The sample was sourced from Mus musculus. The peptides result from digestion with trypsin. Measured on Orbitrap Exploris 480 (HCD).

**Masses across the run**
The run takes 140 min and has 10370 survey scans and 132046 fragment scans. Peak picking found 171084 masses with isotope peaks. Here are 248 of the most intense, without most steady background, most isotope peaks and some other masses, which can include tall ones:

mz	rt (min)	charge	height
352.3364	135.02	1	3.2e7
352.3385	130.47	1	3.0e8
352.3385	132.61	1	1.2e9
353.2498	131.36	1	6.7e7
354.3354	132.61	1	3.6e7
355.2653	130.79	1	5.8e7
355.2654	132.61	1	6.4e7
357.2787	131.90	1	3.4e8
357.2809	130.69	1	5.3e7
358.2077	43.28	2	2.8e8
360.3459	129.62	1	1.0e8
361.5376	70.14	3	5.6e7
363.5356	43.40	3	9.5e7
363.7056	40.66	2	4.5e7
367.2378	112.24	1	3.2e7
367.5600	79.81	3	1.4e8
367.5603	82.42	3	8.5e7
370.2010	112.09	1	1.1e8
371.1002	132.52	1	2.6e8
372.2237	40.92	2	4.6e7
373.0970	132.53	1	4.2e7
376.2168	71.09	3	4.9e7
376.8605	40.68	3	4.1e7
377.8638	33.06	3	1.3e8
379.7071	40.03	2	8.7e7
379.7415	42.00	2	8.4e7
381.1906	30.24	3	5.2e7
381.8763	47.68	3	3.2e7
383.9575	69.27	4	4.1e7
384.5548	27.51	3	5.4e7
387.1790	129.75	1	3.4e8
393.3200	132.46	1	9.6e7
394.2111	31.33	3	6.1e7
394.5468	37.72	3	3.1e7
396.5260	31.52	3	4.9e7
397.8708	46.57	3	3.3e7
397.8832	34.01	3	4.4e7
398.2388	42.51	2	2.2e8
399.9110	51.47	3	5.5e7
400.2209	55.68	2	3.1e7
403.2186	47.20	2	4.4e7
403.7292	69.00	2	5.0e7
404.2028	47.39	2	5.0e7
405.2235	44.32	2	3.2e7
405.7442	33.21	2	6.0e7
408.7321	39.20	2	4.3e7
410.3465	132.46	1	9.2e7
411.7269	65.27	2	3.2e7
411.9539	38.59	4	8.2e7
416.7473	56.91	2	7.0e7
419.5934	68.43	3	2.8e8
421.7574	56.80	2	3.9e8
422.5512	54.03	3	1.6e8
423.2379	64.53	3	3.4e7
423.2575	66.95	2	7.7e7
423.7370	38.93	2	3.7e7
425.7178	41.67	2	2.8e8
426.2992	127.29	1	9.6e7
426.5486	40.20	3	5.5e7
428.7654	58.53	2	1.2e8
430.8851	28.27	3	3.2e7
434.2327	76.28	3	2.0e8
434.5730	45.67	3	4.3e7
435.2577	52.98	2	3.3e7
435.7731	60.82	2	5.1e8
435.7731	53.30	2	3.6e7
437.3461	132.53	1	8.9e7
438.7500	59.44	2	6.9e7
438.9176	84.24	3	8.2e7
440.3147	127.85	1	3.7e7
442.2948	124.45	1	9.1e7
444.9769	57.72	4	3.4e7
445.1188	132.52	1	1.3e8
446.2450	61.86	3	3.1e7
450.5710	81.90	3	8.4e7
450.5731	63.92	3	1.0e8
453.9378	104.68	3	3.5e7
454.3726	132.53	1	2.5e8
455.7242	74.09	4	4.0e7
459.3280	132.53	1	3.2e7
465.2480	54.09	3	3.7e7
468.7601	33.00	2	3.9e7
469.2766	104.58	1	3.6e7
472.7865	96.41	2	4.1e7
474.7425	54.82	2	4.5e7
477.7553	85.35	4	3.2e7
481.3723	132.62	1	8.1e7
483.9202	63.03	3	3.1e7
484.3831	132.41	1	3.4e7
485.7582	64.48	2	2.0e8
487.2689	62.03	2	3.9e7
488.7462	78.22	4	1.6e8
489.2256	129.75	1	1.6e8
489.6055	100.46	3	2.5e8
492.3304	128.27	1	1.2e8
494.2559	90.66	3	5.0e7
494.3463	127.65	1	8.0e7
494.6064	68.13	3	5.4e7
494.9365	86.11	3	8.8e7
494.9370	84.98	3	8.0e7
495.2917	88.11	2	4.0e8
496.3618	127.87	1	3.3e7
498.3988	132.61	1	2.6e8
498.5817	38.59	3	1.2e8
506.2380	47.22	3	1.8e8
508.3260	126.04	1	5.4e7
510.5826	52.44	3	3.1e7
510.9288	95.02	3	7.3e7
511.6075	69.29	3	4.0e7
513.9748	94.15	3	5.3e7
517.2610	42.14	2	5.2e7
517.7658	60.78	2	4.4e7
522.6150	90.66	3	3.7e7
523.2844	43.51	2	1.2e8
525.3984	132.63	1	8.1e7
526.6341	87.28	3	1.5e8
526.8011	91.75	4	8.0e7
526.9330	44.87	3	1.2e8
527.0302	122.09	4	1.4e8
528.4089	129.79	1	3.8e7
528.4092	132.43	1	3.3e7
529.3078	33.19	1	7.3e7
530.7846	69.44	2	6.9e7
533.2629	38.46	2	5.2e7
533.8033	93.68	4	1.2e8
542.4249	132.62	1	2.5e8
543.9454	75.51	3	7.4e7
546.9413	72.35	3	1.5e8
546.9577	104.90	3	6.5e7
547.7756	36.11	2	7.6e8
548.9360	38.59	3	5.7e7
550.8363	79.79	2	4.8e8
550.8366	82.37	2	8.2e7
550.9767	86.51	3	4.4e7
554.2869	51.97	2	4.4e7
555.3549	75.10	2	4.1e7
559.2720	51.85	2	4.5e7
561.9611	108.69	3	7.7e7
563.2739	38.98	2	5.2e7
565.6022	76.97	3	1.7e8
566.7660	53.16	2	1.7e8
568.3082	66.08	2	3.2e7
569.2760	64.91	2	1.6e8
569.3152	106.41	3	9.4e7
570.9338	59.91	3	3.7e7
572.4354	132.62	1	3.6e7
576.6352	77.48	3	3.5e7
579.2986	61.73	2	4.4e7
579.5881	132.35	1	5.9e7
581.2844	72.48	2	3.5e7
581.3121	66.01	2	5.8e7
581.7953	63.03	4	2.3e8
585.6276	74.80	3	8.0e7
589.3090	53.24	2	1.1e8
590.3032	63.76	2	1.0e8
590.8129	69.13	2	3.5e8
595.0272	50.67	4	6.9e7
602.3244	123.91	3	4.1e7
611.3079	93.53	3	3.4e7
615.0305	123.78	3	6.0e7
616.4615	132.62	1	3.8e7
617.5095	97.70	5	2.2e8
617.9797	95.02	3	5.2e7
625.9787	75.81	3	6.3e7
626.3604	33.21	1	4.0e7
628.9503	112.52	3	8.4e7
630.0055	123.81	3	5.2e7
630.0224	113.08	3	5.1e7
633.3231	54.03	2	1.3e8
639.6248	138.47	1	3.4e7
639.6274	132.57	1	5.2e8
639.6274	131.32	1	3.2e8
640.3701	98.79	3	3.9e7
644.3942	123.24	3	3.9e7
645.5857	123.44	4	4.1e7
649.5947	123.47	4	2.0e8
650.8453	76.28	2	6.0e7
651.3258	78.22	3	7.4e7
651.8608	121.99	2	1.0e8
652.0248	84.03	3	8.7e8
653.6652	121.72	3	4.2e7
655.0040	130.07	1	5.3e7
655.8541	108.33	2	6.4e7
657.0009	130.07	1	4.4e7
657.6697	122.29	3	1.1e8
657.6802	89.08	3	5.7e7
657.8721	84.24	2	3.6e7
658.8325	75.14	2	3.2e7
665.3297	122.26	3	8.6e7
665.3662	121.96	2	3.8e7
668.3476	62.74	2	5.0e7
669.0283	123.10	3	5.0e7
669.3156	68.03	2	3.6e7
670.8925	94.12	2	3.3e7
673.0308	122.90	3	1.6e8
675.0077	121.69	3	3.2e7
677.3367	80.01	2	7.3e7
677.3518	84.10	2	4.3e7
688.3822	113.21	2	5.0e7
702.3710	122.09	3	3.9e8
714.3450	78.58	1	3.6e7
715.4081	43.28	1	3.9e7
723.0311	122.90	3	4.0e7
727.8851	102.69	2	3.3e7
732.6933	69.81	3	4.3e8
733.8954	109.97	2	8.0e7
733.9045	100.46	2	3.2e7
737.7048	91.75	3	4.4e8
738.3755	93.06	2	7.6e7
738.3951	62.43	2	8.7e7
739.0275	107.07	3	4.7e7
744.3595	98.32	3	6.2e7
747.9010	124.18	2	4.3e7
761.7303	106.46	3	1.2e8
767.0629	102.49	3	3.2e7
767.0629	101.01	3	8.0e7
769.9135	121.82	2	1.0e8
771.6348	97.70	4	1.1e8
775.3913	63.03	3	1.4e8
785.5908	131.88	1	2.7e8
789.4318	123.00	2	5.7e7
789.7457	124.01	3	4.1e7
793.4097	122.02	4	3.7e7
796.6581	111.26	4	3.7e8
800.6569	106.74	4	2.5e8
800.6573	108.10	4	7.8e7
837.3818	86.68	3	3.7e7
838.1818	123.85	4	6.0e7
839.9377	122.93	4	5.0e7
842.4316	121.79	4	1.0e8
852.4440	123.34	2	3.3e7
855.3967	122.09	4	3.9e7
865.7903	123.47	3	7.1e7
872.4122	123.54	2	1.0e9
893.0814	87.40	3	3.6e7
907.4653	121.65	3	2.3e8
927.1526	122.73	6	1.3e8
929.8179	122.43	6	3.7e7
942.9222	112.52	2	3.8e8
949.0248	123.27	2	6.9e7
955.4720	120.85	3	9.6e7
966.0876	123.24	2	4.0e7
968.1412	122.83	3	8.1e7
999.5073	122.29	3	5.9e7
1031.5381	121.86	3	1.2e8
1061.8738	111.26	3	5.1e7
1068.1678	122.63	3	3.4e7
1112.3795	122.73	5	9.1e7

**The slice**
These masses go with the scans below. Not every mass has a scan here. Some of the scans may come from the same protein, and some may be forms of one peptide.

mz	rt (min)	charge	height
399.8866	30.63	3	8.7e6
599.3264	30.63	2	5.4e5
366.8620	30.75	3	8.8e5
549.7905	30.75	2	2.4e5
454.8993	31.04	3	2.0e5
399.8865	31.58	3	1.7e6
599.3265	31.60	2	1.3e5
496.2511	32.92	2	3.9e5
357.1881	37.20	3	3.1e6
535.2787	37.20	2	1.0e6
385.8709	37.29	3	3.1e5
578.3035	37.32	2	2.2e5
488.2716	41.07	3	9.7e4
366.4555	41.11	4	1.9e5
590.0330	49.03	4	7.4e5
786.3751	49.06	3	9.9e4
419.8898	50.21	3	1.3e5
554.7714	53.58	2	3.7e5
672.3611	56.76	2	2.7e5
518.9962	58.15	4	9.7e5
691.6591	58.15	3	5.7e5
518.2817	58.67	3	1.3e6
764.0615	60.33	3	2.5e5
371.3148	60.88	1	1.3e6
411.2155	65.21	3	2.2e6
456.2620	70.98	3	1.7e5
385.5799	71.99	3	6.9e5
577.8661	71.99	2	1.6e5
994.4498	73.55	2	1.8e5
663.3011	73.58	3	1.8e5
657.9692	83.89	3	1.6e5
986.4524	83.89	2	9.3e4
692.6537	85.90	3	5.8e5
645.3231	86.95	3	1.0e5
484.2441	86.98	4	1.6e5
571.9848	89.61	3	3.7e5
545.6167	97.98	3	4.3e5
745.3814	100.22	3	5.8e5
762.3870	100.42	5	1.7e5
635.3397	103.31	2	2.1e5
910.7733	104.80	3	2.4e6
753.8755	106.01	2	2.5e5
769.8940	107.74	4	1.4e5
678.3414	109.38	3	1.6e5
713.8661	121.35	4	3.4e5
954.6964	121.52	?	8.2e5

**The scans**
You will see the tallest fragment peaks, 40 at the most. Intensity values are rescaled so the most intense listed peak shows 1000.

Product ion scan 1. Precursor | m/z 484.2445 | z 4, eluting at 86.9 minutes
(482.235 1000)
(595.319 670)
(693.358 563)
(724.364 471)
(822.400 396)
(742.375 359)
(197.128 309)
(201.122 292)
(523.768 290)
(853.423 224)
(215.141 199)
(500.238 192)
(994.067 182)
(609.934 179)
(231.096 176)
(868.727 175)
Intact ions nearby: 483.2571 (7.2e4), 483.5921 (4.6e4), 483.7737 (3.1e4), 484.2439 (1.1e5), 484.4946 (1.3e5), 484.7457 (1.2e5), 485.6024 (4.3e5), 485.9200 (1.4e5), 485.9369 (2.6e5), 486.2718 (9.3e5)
Ions assigned: 693.358 [y6] | 822.400 [y7] | 853.423 [y14^2] | 742.375 [b6] | 482.235 [b4-H2O] | 595.319 [b5-H2O] | 724.364 [b6-H2O] | 201.122 [a2] | 231.096 [internal ET]
Interpretation: EVRDLEEQIETEMGKK
How sure: fairly high, 90%
From: Coiled-coil domain-containing protein 22 (Ccdc22, Q9JIG7)

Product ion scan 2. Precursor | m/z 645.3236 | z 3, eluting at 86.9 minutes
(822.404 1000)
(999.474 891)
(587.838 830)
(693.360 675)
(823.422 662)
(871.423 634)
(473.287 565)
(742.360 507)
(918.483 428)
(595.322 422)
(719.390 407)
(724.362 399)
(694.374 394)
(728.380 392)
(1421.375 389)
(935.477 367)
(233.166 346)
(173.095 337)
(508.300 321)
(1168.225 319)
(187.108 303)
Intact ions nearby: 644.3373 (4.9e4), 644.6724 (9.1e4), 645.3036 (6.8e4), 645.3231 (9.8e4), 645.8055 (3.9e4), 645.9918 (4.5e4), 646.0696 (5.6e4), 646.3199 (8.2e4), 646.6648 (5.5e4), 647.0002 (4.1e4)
Same neutral mass as scan 1, at another charge and at about the same time. Shared peaks include that scan's b6, y6 and y7.
Ions assigned: 693.360 [y6] | 822.404 [y7] | 935.477 [y8] | 742.360 [b6] | 871.423 [b7] | 999.474 [b8] | 595.322 [b5-H2O] | 724.362 [b6-H2O]
Interpretation: EVRDLEEQIETEMGKK
How sure: fairly high, 90%
From: Coiled-coil domain-containing protein 22 (Ccdc22, Q9JIG7)

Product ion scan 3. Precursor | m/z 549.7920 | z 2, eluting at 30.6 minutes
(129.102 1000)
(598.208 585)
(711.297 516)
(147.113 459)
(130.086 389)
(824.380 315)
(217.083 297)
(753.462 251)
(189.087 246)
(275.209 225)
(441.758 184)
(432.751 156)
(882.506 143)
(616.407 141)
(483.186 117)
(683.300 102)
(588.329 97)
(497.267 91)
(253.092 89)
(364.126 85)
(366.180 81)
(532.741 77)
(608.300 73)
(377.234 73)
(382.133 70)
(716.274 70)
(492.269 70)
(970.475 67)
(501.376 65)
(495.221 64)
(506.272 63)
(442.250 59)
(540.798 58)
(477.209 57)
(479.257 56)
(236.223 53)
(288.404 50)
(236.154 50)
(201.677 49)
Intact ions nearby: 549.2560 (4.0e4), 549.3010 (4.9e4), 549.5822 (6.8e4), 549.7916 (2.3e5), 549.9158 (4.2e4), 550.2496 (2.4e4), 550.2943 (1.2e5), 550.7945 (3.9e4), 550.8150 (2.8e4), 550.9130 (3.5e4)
Ions assigned: 147.113 [y1] | 275.209 [y2] | 501.376 [y4] | 616.407 [y5] | 753.462 [y6] | 377.234 [y6^2] | 882.506 [y7] | 441.758 [y7^2] | 506.272 [y8^2] | 217.083 [b2] | 483.186 [b4] | 598.208 [b5] | 711.297 [b6] | 824.380 [b7] | 129.102 [y1-H2O] | 130.086 [y1-NH3] | 432.751 [y7-H2O^2] | 497.267 [y8-H2O^2] | 189.087 [a2] | 683.300 [a6] | 253.092 [internal HD] | 366.180 [internal HDI] | 495.221 [internal EHDI]
Interpretation: SEEHDILKK
How sure: high, 99%
From: Hematopoietic lineage cell-specific protein (Hcls1, P49710)

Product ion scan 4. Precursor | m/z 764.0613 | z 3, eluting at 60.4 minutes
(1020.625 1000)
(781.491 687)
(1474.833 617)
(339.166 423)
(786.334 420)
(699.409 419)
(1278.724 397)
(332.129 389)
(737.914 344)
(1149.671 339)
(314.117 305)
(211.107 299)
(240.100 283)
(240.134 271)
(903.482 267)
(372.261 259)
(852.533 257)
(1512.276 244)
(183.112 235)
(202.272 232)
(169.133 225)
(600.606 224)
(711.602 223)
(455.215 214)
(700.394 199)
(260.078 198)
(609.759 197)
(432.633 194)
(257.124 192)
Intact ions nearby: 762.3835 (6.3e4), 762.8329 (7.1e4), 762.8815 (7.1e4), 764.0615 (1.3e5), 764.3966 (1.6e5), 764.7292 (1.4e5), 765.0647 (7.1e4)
Ions assigned: 372.261 [y3] | 781.491 [y7] | 852.533 [y8] | 1020.625 [y10] | 1149.671 [y11] | 1278.724 [y12] | 1474.833 [y14] | 737.914 [y14^2] | 903.482 [y17^2] | 211.107 [b2-H2O] | 339.166 [b3-H2O] | 240.134 [internal PAA] | 257.124 [internal QQ] | 314.117 [internal PSM[Oxidation]-H2O] | 332.129 [internal PSM[Oxidation]] | 455.215 [internal PVEE]
Interpretation: EVQQPSM[Oxidation]PVEEPAAPAQLPKK
How sure: fairly high, 90%
From: Hematopoietic lineage cell-specific protein (Hcls1, P49710)

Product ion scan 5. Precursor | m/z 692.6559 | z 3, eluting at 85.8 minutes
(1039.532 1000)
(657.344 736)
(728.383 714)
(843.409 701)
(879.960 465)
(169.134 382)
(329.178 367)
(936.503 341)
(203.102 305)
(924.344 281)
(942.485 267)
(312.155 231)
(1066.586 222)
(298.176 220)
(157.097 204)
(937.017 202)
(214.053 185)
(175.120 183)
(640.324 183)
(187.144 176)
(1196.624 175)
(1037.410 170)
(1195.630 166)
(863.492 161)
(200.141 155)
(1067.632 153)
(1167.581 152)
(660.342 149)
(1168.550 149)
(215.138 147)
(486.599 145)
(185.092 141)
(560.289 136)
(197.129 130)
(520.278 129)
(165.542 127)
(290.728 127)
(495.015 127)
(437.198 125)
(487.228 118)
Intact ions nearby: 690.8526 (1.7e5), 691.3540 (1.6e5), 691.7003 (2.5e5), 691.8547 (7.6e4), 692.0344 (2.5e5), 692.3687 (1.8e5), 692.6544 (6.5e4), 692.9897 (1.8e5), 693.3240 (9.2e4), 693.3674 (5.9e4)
Ions assigned: 175.120 [y1] | 560.289 [y4] | 657.344 [y5] | 329.178 [y5^2] | 728.383 [y6] | 843.409 [y7] | 942.485 [y8] | 1039.532 [y9] | 520.278 [y9^2] | 924.344 [b8] | 1037.410 [b9] | 640.324 [y5-NH3] | 169.134 [internal PV-CO] | 197.129 [internal PV] | 312.155 [internal PVD]
Interpretation: TMDDM[Oxidation]GKEIPVDAPWQAR
How sure: low, 55%
Next best: TM[Oxidation]DDMGKEIPVDAPWQAR (very low, 30%)
Positional isomers that this scan does not fully resolve.
From: Amine oxidase [flavin-containing] A (Maoa, Q64133)

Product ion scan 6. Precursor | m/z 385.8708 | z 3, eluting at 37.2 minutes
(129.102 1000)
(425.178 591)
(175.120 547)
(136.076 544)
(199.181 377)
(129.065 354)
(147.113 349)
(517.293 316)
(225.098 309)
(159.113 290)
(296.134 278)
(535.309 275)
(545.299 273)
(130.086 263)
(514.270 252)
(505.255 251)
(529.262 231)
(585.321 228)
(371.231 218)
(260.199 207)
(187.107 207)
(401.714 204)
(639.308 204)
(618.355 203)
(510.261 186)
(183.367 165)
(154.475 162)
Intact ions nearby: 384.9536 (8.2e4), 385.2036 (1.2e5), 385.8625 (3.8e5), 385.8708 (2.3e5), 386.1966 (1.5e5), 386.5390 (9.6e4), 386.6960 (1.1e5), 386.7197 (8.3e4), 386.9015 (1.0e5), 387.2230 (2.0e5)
Ions assigned: 147.113 [y1] | 260.199 [y2] | 517.293 [y4] | 618.355 [y5] | 225.098 [b2] | 296.134 [b3] | 425.178 [b4] | 639.308 [b6] | 505.255 [b9^2] | 129.102 [y1-H2O] | 130.086 [y1-NH3] | 371.231 [y3-NH3]
Interpretation: SHAELTEQIK
How sure: high, 99%
From: a variant or close relative of Transport and Golgi organization protein 1 homolog (Mia3, Q8BI84)

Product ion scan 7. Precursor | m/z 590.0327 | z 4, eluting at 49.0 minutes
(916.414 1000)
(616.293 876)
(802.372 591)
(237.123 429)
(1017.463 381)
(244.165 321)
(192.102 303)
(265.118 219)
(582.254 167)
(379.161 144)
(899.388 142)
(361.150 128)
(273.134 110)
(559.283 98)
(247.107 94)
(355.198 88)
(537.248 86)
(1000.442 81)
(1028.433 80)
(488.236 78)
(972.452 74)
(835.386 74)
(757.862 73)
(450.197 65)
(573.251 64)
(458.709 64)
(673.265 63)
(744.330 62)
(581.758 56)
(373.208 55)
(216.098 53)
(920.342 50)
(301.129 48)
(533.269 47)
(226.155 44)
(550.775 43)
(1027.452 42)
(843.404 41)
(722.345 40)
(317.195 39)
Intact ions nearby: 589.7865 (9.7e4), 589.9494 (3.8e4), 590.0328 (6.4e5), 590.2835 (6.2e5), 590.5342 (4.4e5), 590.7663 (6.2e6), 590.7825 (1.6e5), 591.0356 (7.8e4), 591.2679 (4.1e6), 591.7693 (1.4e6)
Ions assigned: 317.195 [y3] | 533.269 [y5] | 835.386 [y8] | 972.452 [y9] | 550.775 [y10^2] | 722.345 [y13^2] | 757.862 [y14^2] | 744.330 [b7] | 843.404 [b8] | 537.248 [b15^3]
Interpretation: SAVGHEYVADVEKHSSQTDAAR
How sure: fairly high, 90%
From: Hematopoietic lineage cell-specific protein (Hcls1, P49710)
Likely also present: YTNWGADEPK/2 at m/z 590.77, with 244.165 [y2] | 265.118 [b2] | 373.208 [y3] | 379.161 [b3] | 488.236 [y4] | 616.293 [y6] | 802.372 [y7] | 916.414 [y8] | 1017.463 [y9]

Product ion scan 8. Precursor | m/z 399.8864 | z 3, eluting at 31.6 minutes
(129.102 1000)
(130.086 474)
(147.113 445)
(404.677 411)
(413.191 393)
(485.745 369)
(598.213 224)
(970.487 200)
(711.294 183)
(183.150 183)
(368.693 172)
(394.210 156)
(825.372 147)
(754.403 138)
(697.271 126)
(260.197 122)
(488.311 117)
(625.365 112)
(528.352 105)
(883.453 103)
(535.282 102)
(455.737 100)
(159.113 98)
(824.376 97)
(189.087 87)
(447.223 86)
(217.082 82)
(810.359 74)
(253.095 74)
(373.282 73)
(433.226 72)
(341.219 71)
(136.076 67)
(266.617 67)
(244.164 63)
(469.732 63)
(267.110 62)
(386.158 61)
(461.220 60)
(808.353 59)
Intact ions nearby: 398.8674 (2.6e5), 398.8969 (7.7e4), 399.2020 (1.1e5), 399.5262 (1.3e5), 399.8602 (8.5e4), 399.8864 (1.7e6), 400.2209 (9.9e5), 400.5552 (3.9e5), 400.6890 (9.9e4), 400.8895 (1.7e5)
Ions assigned: 147.113 [y1] | 260.197 [y2] | 373.282 [y3] | 488.311 [y4] | 625.365 [y5] | 754.403 [y6] | 883.453 [y7] | 970.487 [y8] | 485.745 [y8^2] | 535.282 [y9^2] | 825.372 [b7] | 413.191 [b7^2] | 469.732 [b8^2] | 129.102 [y1-H2O] | 130.086 [y1-NH3] | 433.226 [y7-H2O^2] | 808.353 [b7-NH3] | 404.677 [b7-NH3^2] | 461.220 [b8-NH3^2] | 394.210 [precursor-NH3^3] | 189.087 [internal SE-CO] | 217.082 [internal SE] | 253.095 [internal HD] | 267.110 [internal EH]
Interpretation: KVSEEHDILK
How sure: high, 99%
From: Hematopoietic lineage cell-specific protein (Hcls1, P49710)

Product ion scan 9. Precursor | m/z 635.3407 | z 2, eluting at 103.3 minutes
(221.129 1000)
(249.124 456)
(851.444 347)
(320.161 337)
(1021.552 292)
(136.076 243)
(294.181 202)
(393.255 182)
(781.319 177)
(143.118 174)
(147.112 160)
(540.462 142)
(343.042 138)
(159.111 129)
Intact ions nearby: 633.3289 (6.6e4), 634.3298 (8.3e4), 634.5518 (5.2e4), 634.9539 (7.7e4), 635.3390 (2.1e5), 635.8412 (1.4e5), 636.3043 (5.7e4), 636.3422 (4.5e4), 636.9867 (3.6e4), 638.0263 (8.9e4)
Ions assigned: 147.112 [y1] | 294.181 [y2] | 393.255 [y3] | 851.444 [y7] | 1021.552 [y9] | 249.124 [b2] | 320.161 [b3] | 221.129 [a2]
Interpretation: TFAVTDELVFK
How sure: high, 99%
From: Coiled-coil domain-containing protein 22 (Ccdc22, Q9JIG7)

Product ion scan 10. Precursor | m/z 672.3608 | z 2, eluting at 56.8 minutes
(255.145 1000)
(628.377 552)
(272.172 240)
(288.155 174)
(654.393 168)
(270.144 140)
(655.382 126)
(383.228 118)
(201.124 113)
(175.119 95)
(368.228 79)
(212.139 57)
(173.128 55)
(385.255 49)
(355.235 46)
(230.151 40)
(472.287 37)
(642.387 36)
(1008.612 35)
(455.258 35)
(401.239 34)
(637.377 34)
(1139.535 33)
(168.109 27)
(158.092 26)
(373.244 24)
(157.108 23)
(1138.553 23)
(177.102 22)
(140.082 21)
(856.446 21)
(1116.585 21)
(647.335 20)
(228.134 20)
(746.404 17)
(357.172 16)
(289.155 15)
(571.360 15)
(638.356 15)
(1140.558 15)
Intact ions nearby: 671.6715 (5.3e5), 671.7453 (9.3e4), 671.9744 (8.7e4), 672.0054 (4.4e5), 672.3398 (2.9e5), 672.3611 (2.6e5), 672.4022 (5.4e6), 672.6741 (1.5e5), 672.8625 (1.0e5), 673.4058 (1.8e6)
Ions assigned: 647.335 [y6] | 746.404 [y7] | 1116.585 [y10] | 228.134 [b2] | 357.172 [b3] | 856.446 [y8-H2O]
Interpretation: VQELQVSVQEGK
How sure: fairly high, 90%
From: Caspase recruitment domain-containing protein 9 (Card9, A2AIV8)

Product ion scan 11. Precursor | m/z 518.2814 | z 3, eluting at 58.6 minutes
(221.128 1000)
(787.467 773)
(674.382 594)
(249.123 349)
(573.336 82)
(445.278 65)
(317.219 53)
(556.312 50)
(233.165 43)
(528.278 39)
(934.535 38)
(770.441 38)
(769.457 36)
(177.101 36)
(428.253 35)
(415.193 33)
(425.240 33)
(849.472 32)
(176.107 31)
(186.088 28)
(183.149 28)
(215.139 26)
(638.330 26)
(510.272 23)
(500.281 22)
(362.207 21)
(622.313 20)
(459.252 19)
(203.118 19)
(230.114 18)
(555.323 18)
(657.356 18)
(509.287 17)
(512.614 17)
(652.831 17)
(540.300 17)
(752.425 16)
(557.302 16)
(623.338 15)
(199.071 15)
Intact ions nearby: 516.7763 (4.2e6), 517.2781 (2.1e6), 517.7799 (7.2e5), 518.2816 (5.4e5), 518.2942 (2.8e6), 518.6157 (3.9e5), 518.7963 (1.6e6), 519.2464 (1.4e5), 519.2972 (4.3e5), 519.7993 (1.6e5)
Ions assigned: none
Interpretation: none found

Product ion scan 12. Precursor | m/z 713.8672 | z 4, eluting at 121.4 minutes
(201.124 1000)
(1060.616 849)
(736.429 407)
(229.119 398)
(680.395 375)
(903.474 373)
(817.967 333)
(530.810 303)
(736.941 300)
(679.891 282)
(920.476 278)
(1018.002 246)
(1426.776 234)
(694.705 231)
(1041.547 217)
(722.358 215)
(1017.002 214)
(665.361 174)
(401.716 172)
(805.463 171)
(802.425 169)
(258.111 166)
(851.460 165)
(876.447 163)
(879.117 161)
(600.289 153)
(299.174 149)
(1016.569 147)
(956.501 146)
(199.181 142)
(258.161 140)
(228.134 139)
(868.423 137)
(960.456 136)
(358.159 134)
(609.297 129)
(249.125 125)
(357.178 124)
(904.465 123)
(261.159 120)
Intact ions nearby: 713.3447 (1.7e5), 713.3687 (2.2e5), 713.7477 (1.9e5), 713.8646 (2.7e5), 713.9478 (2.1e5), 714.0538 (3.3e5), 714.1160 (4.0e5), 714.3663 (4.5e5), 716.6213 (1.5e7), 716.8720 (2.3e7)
Ions assigned: 665.361 [y5] | 802.425 [y6] | 401.716 [y6^2] | 903.474 [y7] | 1426.776 [y12] | 1041.547 [y18^2] | 694.705 [y18^3] | 229.119 [b2] | 868.423 [b7] | 201.124 [a2] | 357.178 [internal VQE]
Interpretation: DIWVQEPESKDVPALEITHTFLER
How sure: fairly high, 90%
From: Amine oxidase [flavin-containing] A (Maoa, Q64133)

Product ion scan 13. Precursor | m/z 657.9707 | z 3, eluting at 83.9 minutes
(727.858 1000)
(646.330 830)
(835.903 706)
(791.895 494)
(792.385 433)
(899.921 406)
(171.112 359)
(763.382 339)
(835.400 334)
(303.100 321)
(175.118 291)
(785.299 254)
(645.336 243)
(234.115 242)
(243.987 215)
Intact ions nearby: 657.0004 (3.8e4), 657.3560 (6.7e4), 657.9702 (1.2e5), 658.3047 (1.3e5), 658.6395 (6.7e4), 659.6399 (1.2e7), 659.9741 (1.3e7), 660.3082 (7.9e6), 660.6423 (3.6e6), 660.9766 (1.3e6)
Ions assigned: 175.118 [y1] | 646.330 [y13^2] | 727.858 [y14^2] | 763.382 [y15^2] | 791.895 [y16^2] | 835.400 [y17^2] | 899.921 [y18^2] | 303.100 [b2]
Interpretation: [Acetyl]-MESGAYGAANAGGSFDLRR
How sure: fairly high, 90%
From: Synaptogyrin-2 (Syngr2, O55101)

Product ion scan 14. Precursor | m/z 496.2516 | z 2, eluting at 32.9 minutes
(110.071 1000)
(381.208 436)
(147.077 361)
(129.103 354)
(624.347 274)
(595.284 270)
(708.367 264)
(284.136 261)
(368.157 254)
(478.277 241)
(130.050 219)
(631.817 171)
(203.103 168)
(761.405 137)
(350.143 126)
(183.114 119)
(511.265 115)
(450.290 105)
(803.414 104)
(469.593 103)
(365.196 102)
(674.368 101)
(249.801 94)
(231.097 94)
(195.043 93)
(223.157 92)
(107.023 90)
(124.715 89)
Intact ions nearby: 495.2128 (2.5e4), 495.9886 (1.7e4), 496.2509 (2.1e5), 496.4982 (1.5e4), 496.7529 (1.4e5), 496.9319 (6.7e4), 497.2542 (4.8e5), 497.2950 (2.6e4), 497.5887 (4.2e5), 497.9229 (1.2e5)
Ions assigned: 147.077 [y1] | 284.136 [y2] | 511.265 [y4] | 624.347 [y5] | 761.405 [y6] | 381.208 [y6^2] | 231.097 [b2] | 368.157 [b3] | 595.284 [b5] | 708.367 [b6] | 130.050 [y1-NH3] | 350.143 [b3-H2O] | 203.103 [a2] | 365.196 [internal HIN] | 478.277 [internal HINI] | 110.071 [imm. H]
Interpretation: TEHINIHQ
How sure: high, 99%
From: Hematopoietic lineage cell-specific protein (Hcls1, P49710)

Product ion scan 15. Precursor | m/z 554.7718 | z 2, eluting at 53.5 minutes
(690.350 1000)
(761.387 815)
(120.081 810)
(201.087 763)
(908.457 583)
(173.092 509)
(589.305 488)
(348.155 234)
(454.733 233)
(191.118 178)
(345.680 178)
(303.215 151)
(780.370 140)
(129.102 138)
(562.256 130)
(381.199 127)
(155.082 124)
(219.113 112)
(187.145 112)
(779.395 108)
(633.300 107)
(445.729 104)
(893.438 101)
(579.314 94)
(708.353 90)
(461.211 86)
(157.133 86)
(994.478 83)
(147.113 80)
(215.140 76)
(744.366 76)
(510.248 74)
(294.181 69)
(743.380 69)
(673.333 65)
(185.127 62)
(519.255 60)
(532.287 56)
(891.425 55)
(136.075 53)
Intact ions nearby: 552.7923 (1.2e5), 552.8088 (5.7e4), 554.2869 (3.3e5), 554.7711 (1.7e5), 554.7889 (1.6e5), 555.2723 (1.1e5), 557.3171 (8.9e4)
Ions assigned: 147.113 [y1] | 303.215 [y2] | 532.287 [y4] | 589.305 [y5] | 690.350 [y6] | 345.680 [y6^2] | 761.387 [y7] | 381.199 [y7^2] | 908.457 [y8] | 454.733 [y8^2] | 519.255 [y9^2] | 201.087 [b2] | 348.155 [b3] | 129.102 [y1-H2O] | 673.333 [y6-NH3] | 743.380 [y7-H2O] | 744.366 [y7-NH3] | 891.425 [y8-NH3] | 445.729 [y8-H2O^2] | 510.248 [y9-H2O^2] | 173.092 [a2] | 191.118 [internal FA-CO] | 219.113 [internal FA] | 120.081 [imm. F]
Interpretation: AEFATGNDRK
How sure: high, 99%
From: 14-3-3 protein epsilon (Ywhae, P62259)

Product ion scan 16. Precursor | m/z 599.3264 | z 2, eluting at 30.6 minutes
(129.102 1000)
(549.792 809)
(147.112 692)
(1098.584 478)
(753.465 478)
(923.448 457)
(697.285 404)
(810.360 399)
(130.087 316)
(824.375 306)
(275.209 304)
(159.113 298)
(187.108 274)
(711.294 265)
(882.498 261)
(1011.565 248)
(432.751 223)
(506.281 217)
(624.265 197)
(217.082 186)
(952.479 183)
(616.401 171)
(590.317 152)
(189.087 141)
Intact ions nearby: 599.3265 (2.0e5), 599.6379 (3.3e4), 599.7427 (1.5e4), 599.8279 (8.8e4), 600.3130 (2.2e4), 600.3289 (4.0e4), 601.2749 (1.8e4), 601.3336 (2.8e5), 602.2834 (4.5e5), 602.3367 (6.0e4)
Compared with scan 3, the neutral mass is about 99.07 Da heavier. Recurring here: that scan's y1, y2, y5, y6, y7 and y8^2. Shifted by that mass: scan 3's b5 to 697.285 (b6 here), b6 to 810.360 (b7 here), b7 to 923.448 (b8 here).
Ions assigned: 147.112 [y1] | 275.209 [y2] | 616.401 [y5] | 753.465 [y6] | 882.498 [y7] | 1011.565 [y8] | 506.281 [y8^2] | 1098.584 [y9] | 549.792 [y9^2] | 187.108 [b2] | 697.285 [b6] | 810.360 [b7] | 923.448 [b8] | 129.102 [y1-H2O] | 130.087 [y1-NH3] | 432.751 [y7-H2O^2] | 159.113 [a2] | 590.317 [precursor-H2O^2] | 189.087 [internal SE-CO] | 217.082 [internal SE]
Interpretation: VSEEHDILKK
How sure: high, 99%
From: Hematopoietic lineage cell-specific protein (Hcls1, P49710)

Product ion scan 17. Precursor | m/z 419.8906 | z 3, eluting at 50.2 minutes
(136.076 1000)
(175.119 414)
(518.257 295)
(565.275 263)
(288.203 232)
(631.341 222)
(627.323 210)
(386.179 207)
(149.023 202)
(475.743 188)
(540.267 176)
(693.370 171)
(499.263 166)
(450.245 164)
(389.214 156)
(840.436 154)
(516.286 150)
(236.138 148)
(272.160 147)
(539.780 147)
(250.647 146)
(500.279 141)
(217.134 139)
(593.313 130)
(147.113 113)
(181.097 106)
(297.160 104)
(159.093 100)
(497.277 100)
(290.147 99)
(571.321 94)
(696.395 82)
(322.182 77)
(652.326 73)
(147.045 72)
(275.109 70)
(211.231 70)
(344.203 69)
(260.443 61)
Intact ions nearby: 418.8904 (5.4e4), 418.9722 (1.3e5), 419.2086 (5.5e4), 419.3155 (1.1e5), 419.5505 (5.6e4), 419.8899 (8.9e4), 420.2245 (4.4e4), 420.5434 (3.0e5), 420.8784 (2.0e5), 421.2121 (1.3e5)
Ions assigned: 175.119 [y1] | 290.147 [y2] | 389.214 [y3] | 518.257 [y4] | 631.341 [y5] | 386.179 [b3] | 499.263 [b4] | 627.323 [b5]
Interpretation: NRDLQLEVDR
How sure: high, 99%
From: Caspase recruitment domain-containing protein 9 (Card9, A2AIV8)
Likely also present: YQQFKDFQR/3 at m/z 420.54, with 450.245 [y3] | 565.275 [y4] | 693.370 [y5] | 840.436 [y6]

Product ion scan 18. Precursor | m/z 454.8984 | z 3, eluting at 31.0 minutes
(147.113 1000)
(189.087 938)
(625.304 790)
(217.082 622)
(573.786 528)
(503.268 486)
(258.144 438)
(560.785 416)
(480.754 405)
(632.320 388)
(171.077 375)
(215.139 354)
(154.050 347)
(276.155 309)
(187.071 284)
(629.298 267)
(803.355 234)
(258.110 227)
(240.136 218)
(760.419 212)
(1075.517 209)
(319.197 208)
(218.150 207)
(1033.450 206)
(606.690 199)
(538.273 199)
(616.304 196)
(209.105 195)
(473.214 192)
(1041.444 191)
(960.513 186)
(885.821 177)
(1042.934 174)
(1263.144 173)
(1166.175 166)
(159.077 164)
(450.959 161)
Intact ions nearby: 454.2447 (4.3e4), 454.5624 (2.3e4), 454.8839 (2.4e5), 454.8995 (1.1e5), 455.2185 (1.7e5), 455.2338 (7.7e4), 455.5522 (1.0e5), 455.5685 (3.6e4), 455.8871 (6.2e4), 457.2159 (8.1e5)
Ions assigned: 147.113 [y1] | 218.150 [y2] | 319.197 [y3] | 503.268 [y9^2] | 560.785 [y10^2] | 625.304 [y11^2] | 803.355 [b7] | 616.304 [y11-H2O^2] | 215.139 [a2]
Interpretation: LEDDRSSLQTAK
How sure: high, 99%
From: Transport and Golgi organization protein 1 homolog (Mia3, Q8BI84)

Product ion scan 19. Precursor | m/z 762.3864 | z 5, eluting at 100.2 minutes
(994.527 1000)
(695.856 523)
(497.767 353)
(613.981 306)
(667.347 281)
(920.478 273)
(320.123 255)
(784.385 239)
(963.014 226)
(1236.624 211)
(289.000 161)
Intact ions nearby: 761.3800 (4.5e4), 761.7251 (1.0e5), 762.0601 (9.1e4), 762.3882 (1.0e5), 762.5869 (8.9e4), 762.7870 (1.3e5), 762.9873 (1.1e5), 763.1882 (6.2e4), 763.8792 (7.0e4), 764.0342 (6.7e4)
Ions assigned: 784.385 [y7] | 994.527 [y9] | 497.767 [y9^2] | 1236.624 [y12] | 667.347 [y13^2] | 695.856 [y14^2] | 320.123 [b3]
Interpretation: GDFFPPERPQQLPHGLGGIGM[Oxidation]GLGPGGQPIDANHLSK
How sure: low, 60%
Next best: another sequence or form (low, 40%)
From: Heterogeneous nuclear ribonucleoprotein M (Hnrnpm, Q9D0E1), if the peptide is right

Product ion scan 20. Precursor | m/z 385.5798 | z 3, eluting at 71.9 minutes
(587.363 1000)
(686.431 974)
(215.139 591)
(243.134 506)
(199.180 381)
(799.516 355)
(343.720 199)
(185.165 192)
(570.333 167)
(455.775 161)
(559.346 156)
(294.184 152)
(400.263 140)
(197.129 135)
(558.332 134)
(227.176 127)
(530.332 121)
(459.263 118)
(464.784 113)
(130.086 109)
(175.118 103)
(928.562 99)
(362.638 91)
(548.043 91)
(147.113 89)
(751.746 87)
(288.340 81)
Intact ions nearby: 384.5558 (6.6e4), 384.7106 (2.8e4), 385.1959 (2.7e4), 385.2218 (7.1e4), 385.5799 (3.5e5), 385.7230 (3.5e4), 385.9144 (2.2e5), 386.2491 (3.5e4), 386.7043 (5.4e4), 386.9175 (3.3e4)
Ions assigned: 147.113 [y1] | 530.332 [y4] | 587.363 [y5] | 294.184 [y5^2] | 686.431 [y6] | 343.720 [y6^2] | 799.516 [y7] | 400.263 [y7^2] | 928.562 [y8] | 464.784 [y8^2] | 227.176 [b2] | 130.086 [y1-NH3] | 570.333 [y5-NH3] | 455.775 [y8-H2O^2] | 199.180 [a2] | 215.139 [internal LE-CO] | 243.134 [internal LE]
Interpretation: ILEIVGNIRK
How sure: high, 99%
From: Coiled-coil domain-containing protein 22 (Ccdc22, Q9JIG7)

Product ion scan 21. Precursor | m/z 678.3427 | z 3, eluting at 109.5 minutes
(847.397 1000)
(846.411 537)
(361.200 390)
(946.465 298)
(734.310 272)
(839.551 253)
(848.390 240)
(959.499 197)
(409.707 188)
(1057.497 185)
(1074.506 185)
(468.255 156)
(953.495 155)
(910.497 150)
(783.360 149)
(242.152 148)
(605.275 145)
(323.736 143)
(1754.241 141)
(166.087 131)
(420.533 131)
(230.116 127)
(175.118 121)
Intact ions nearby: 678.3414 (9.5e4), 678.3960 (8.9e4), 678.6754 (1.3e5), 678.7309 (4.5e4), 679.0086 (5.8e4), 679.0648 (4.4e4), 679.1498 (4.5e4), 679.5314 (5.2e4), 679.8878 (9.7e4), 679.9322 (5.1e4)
Ions assigned: 175.118 [y1] | 361.200 [y2] | 605.275 [y4] | 734.310 [y5] | 847.397 [y6] | 946.465 [y7] | 846.411 [b7] | 959.499 [b8] | 1057.497 [y8-NH3] | 242.152 [internal IQ]
Interpretation: LDRNSPYIQVLEEDWR
How sure: high, 99%
From: Caspase recruitment domain-containing protein 9 (Card9, A2AIV8)

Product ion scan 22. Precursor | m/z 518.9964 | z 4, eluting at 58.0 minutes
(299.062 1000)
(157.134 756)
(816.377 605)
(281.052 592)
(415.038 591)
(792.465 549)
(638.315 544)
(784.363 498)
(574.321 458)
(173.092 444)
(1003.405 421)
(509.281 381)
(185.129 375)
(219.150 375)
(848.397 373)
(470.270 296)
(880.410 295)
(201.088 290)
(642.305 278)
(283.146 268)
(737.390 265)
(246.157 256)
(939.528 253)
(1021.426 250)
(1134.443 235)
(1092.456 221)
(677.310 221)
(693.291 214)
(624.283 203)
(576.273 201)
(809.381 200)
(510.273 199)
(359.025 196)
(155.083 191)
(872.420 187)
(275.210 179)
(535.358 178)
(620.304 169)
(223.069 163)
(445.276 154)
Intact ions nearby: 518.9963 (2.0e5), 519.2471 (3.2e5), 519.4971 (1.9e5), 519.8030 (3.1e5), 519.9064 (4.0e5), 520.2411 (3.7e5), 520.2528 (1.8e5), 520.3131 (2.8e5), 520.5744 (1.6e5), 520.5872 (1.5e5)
Ions assigned: 275.210 [y2] | 509.281 [y4] | 638.315 [y5] | 737.390 [y6] | 816.377 [y13^2] | 880.410 [y14^2] | 185.129 [b2] | 642.305 [b6] | 445.276 [y4-CH4SO] | 574.321 [y5-CH4SO] | 620.304 [y5-H2O] | 157.134 [a2]
Interpretation: LAEQAERYDEMVESM[Oxidation]KK
How sure: high, 99%
From: 14-3-3 protein epsilon (Ywhae, P62259)

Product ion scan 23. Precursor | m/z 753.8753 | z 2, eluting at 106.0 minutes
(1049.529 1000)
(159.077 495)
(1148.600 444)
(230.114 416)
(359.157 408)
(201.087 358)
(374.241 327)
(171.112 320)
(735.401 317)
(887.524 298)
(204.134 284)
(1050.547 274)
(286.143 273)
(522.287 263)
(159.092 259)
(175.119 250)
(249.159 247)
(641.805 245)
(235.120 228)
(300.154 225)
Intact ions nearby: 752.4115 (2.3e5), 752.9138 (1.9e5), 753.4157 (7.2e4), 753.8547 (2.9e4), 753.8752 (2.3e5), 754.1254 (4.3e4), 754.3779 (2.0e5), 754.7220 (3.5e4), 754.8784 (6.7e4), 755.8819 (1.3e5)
Ions assigned: 204.134 [y2] | 374.241 [y4] | 735.401 [y7] | 1049.529 [y10] | 1148.600 [y11] | 159.077 [b2] | 230.114 [b3] | 359.157 [b4] | 171.112 [internal VA] | 201.087 [internal AE] | 300.154 [internal AEV]
Interpretation: SAAEVAQDVFDAVGK
How sure: high, 99%
From: Dehydrogenase/reductase SDR family member 7B (Dhrs7b, Q99J47)

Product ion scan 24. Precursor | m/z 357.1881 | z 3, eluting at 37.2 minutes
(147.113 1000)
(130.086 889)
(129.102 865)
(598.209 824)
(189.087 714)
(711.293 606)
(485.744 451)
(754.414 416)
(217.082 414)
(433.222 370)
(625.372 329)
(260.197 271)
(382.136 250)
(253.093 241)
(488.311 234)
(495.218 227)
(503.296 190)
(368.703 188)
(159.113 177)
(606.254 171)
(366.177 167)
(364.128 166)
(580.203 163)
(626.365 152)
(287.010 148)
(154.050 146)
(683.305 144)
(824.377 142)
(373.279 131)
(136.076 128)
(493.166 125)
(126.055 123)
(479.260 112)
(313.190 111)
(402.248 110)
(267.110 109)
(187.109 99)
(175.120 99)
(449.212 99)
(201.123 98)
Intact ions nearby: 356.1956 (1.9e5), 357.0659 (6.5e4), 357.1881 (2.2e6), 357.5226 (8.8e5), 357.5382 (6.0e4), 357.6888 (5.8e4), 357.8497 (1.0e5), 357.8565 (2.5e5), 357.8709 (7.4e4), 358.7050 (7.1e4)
Relative to scan 8, this peptide measures about 128.09 Da lighter. Shared peaks include scan 8's y1, y2, y3, y4, y5, y6 and y8^2.
Ions assigned: 147.113 [y1] | 260.197 [y2] | 373.279 [y3] | 488.311 [y4] | 625.372 [y5] | 313.190 [y5^2] | 754.414 [y6] | 485.744 [y8^2] | 187.109 [b2] | 129.102 [y1-H2O] | 130.086 [y1-NH3] | 368.703 [y6-H2O^2] | 433.222 [y7-H2O^2] | 159.113 [a2] | 189.087 [internal SE-CO] | 217.082 [internal SE] | 253.093 [internal HD] | 267.110 [internal EH] | 364.128 [internal EHD-H2O] | 366.177 [internal HDI] | 382.136 [internal EHD]
Interpretation: VSEEHDILK
How sure: high, 99%
From: Hematopoietic lineage cell-specific protein (Hcls1, P49710)

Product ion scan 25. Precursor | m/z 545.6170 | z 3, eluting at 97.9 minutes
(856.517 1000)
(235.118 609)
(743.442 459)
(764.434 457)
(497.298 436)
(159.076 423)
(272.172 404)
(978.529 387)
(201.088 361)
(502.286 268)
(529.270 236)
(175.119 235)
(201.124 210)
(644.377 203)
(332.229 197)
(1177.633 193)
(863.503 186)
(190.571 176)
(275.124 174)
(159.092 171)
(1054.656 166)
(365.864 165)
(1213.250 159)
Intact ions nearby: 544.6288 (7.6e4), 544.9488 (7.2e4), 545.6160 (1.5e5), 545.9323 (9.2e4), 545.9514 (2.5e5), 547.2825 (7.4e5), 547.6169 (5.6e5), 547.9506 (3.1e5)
Relative to scan 23, the neutral mass is about 128.09 Da heavier. Shared peaks include that scan's b2. Shifted by that mass: that scan's y2 to 332.229 (y3 here), y7 to 863.503 (y8 here), y10 to 1177.633 (y11 here).
Ions assigned: 332.229 [y3] | 764.434 [y7] | 863.503 [y8] | 978.529 [y9] | 1177.633 [y11] | 159.076 [b2] | 529.270 [b6]
Interpretation: SAAEVAQDVFDAVGKK
How sure: fairly high, 90%
From: Dehydrogenase/reductase SDR family member 7B (Dhrs7b, Q99J47)

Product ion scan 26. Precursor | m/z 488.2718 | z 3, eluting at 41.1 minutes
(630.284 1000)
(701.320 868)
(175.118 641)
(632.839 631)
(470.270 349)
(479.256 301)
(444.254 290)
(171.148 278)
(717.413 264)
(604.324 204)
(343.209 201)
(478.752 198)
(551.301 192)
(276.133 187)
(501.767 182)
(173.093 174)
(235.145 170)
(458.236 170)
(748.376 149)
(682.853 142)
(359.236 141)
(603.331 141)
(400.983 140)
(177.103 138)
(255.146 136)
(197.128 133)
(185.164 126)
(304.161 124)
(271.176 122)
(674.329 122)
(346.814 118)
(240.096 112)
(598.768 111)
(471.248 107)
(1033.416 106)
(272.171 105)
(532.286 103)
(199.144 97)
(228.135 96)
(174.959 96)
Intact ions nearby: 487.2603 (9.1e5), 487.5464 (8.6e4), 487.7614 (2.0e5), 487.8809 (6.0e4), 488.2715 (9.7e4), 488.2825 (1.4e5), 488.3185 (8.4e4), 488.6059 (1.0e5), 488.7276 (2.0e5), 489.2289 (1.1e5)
Ions assigned: 175.118 [y1] | 444.254 [y7^2] | 501.767 [y8^2] | 551.301 [y9^2] | 632.839 [y10^2] | 199.144 [b2] | 171.148 [a2]
Interpretation: VVYVDGKEEIRR
How sure: fairly high, 90%
From: Fas apoptotic inhibitory molecule 1 (Faim, Q9WUD8)

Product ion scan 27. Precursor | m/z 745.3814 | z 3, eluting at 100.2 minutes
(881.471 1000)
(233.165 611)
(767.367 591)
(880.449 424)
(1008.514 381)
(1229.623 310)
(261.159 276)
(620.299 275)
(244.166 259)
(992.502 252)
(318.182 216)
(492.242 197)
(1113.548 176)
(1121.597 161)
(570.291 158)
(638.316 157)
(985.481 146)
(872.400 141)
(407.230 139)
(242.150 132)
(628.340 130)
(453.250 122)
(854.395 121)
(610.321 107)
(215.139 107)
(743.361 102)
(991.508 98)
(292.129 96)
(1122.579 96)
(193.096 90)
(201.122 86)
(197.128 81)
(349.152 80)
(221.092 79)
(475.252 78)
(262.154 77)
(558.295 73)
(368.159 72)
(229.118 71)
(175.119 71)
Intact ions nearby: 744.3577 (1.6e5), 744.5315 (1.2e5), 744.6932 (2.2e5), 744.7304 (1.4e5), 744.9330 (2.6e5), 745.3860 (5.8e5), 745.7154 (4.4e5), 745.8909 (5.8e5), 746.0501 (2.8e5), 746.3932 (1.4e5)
Ions assigned: 175.119 [y1] | 262.154 [y2] | 492.242 [y4] | 620.299 [y5] | 767.367 [y6] | 880.449 [y7] | 1008.514 [y8] | 1121.597 [y9] | 628.340 [b6] | 743.361 [b7] | 872.400 [b8] | 985.481 [b9] | 1113.548 [b10] | 610.321 [b6-H2O] | 854.395 [b8-H2O] | 215.139 [a2] | 242.150 [internal LQ]
Interpretation: ELGEKADELQLQLFQTESR
How sure: high, 99%
From: Caspase recruitment domain-containing protein 9 (Card9, A2AIV8)
Likely also present: LFGYQPTIYYPK/2 at m/z 745.39, with 244.166 [y2] | 261.159 [b2] | 318.182 [b3] | 407.230 [y3] | 570.291 [y4] | 1229.623 [y10]

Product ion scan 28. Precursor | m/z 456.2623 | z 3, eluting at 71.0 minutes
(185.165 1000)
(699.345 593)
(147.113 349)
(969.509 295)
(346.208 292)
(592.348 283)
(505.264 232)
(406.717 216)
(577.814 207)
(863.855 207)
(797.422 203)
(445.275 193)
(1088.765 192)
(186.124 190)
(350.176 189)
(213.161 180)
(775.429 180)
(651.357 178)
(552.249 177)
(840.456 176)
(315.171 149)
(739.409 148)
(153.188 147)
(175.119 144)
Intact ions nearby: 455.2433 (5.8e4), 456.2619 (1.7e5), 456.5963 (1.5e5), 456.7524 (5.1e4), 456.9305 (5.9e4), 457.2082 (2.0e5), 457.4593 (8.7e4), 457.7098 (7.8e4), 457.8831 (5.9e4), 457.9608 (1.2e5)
Ions assigned: 147.113 [y1] | 346.208 [y4] | 445.275 [y5] | 592.348 [y6] | 739.409 [y7] | 840.456 [y8] | 969.509 [y9] | 577.814 [y11^2] | 213.161 [b2] | 775.429 [b7] | 185.165 [a2] | 186.124 [internal GK]
Interpretation: LVGKETFFVGAAK
How sure: high, 99%
From: Fas apoptotic inhibitory molecule 1 (Faim, Q9WUD8)

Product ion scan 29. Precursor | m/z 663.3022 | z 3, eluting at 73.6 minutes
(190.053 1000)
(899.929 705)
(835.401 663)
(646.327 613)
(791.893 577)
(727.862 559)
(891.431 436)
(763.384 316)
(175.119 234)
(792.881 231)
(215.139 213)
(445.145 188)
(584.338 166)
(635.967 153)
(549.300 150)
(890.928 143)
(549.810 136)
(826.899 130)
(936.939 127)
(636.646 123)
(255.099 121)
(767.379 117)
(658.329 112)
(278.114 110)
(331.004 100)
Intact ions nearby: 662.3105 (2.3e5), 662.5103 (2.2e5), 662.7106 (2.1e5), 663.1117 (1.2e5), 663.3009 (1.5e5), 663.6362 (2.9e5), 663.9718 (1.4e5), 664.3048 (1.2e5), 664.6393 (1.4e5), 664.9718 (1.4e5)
Against scan 13, this peptide measures about 15.99 Da heavier. Recurring here: that scan's y1, y13^2, y14^2, y15^2, y16^2, y17^2 and y18^2.
Ions assigned: 175.119 [y1] | 646.327 [y13^2] | 727.862 [y14^2] | 763.384 [y15^2] | 791.893 [y16^2] | 835.401 [y17^2] | 899.929 [y18^2] | 190.053 [b1] | 826.899 [y17-NH3^2] | 890.928 [y18-H2O^2] | 255.099 [b2-CH4SO] | 445.145 [b4-H2O]
Interpretation: [Acetyl]-M[Oxidation]ESGAYGAANAGGSFDLRR
How sure: fairly high, 90%
From: Synaptogyrin-2 (Syngr2, O55101)

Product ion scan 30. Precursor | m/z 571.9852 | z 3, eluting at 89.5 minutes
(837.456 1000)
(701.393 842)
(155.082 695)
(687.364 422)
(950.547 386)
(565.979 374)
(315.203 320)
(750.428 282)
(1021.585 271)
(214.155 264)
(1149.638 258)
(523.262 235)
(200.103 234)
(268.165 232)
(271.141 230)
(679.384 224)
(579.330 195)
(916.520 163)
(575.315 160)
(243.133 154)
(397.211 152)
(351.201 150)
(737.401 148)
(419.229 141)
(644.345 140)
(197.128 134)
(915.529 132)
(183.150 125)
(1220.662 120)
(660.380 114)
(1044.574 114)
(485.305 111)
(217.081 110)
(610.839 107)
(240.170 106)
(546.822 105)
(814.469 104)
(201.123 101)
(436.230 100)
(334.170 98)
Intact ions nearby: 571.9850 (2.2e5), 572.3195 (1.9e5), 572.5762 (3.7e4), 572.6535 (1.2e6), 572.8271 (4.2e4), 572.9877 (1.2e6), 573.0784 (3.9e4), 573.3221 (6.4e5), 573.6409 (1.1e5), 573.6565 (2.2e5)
Ions assigned: 701.393 [y6] | 351.201 [y6^2] | 814.469 [y7] | 915.529 [y8] | 1044.574 [y9] | 579.330 [y10^2] | 687.364 [y12^2] | 610.839 [b11-H2O^2] | 214.155 [a2] | 565.979 [precursor-H2O^3]
Interpretation: QLVSELETLPKDVSR
How sure: fairly high, 90%
From: Coiled-coil domain-containing protein 22 (Ccdc22, Q9JIG7)

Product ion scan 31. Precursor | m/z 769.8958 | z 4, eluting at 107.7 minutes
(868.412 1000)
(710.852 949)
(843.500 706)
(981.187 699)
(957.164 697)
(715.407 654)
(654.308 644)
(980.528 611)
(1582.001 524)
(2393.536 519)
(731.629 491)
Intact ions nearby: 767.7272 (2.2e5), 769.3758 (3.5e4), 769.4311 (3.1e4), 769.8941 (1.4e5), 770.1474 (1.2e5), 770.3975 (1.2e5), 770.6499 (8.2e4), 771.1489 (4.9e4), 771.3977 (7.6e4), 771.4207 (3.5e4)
Ions assigned: 715.407 [y6] | 843.500 [y7] | 654.308 [b11^2] | 710.852 [b12^2] | 868.412 [b14^2]
Interpretation: HAMEQRPSQELLWELQQEKDLLQAR
How sure: low, 60%
Next best: another sequence or form (low, 40%)
From: Caspase recruitment domain-containing protein 9 (Card9, A2AIV8), if the peptide is right

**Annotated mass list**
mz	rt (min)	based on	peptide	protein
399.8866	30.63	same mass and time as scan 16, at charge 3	VSEEHDILKK	Hcls1
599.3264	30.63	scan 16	VSEEHDILKK	Hcls1
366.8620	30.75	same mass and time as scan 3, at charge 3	SEEHDILKK	Hcls1
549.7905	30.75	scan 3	SEEHDILKK	Hcls1
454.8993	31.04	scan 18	LEDDRSSLQTAK	Mia3
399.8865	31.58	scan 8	KVSEEHDILK	Hcls1
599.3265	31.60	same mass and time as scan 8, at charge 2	KVSEEHDILK	Hcls1
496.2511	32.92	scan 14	TEHINIHQ	Hcls1
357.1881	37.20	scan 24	VSEEHDILK	Hcls1
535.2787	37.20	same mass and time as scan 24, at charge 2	VSEEHDILK	Hcls1
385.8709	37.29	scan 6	SHAELTEQIK	a variant or close relative of Mia3
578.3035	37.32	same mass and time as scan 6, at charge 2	SHAELTEQIK	a variant or close relative of Mia3
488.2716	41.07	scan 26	VVYVDGKEEIRR	Faim
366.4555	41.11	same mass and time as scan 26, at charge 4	VVYVDGKEEIRR	Faim
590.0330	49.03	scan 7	SAVGHEYVADVEKHSSQTDAAR	Hcls1
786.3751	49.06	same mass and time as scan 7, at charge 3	SAVGHEYVADVEKHSSQTDAAR	Hcls1
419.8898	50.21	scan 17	NRDLQLEVDR	Card9
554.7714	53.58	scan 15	AEFATGNDRK	Ywhae
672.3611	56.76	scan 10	VQELQVSVQEGK	Card9
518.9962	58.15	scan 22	LAEQAERYDEMVESM[Oxidation]KK	Ywhae
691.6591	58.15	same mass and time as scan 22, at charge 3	LAEQAERYDEMVESM[Oxidation]KK	Ywhae
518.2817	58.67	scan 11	not assigned	-
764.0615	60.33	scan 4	EVQQPSM[Oxidation]PVEEPAAPAQLPKK	Hcls1
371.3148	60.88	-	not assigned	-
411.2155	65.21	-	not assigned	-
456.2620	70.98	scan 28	LVGKETFFVGAAK	Faim
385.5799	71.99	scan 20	ILEIVGNIRK	Ccdc22
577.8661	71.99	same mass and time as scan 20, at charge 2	ILEIVGNIRK	Ccdc22
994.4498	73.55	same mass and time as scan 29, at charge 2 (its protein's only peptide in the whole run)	[Acetyl]-M[Oxidation]ESGAYGAANAGGSFDLRR	Syngr2 (rests on one peptide)
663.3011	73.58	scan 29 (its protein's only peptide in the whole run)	[Acetyl]-M[Oxidation]ESGAYGAANAGGSFDLRR	Syngr2 (rests on one peptide)
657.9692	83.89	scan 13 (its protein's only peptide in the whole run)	[Acetyl]-MESGAYGAANAGGSFDLRR	Syngr2 (rests on one peptide)
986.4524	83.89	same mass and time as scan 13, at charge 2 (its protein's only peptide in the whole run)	[Acetyl]-MESGAYGAANAGGSFDLRR	Syngr2 (rests on one peptide)
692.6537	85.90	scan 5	TMDDM[Oxidation]GKEIPVDAPWQAR (site uncertain)	Maoa
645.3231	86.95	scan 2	EVRDLEEQIETEMGKK	Ccdc22
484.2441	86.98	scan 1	EVRDLEEQIETEMGKK	Ccdc22
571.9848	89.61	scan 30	QLVSELETLPKDVSR	Ccdc22
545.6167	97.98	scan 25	SAAEVAQDVFDAVGKK	Dhrs7b
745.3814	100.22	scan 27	ELGEKADELQLQLFQTESR	Card9
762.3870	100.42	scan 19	GDFFPPERPQQLPHGLGGIGM[Oxidation]GLGPGGQPIDANHLSK (uncertain)	Hnrnpm, if the peptide is right
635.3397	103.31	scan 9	TFAVTDELVFK	Ccdc22
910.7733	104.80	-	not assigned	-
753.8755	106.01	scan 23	SAAEVAQDVFDAVGK	Dhrs7b
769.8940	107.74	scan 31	HAMEQRPSQELLWELQQEKDLLQAR (uncertain)	Card9, if the peptide is right
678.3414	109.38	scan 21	LDRNSPYIQVLEEDWR	Card9
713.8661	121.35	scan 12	DIWVQEPESKDVPALEITHTFLER	Maoa
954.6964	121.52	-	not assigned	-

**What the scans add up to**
- Scans 1, 2, 9, 20 and 30: 4 peptides of Coiled-coil domain-containing protein 22 (Ccdc22, Q9JIG7). These scans cover residues 476-490, 497-506, 535-545 and 583-598 of its 627 residues.
- Scans 3, 4, 7, 8, 14, 16 and 24: 7 peptides of Hematopoietic lineage cell-specific protein (Hcls1, P49710). These scans cover residues 49-56, 60-70, 97-118 and 277-297 of its 486 residues.
- Scans 5 and 12: 2 peptides of Amine oxidase [flavin-containing] A (Maoa, Q64133). These scans cover residues 130-147 and 470-493 of its 526 residues.
- Scans 6 and 18: 2 peptides of Transport and Golgi organization protein 1 homolog (Mia3, Q8BI84) or of its close relatives.
- Scans 10, 17, 21 and 27: 4 peptides of Caspase recruitment domain-containing protein 9 (Card9, A2AIV8). These scans cover residues 203-212, 261-288 and 387-405 of its 536 residues. Scan 31 may belong here too.
- Scans 15 and 22: 2 peptides of 14-3-3 protein epsilon (Ywhae, P62259). These scans cover residues 13-29 and 133-142 of its 255 residues.
- Scans 23 and 25: 2 peptides of Dehydrogenase/reductase SDR family member 7B (Dhrs7b, Q99J47). These scans cover residues 266-281 of its 323 residues.
- Scans 26 and 28: 2 peptides of Fas apoptotic inhibitory molecule 1 (Faim, Q9WUD8). These scans cover residues 31-42 and 48-60 of its 179 residues.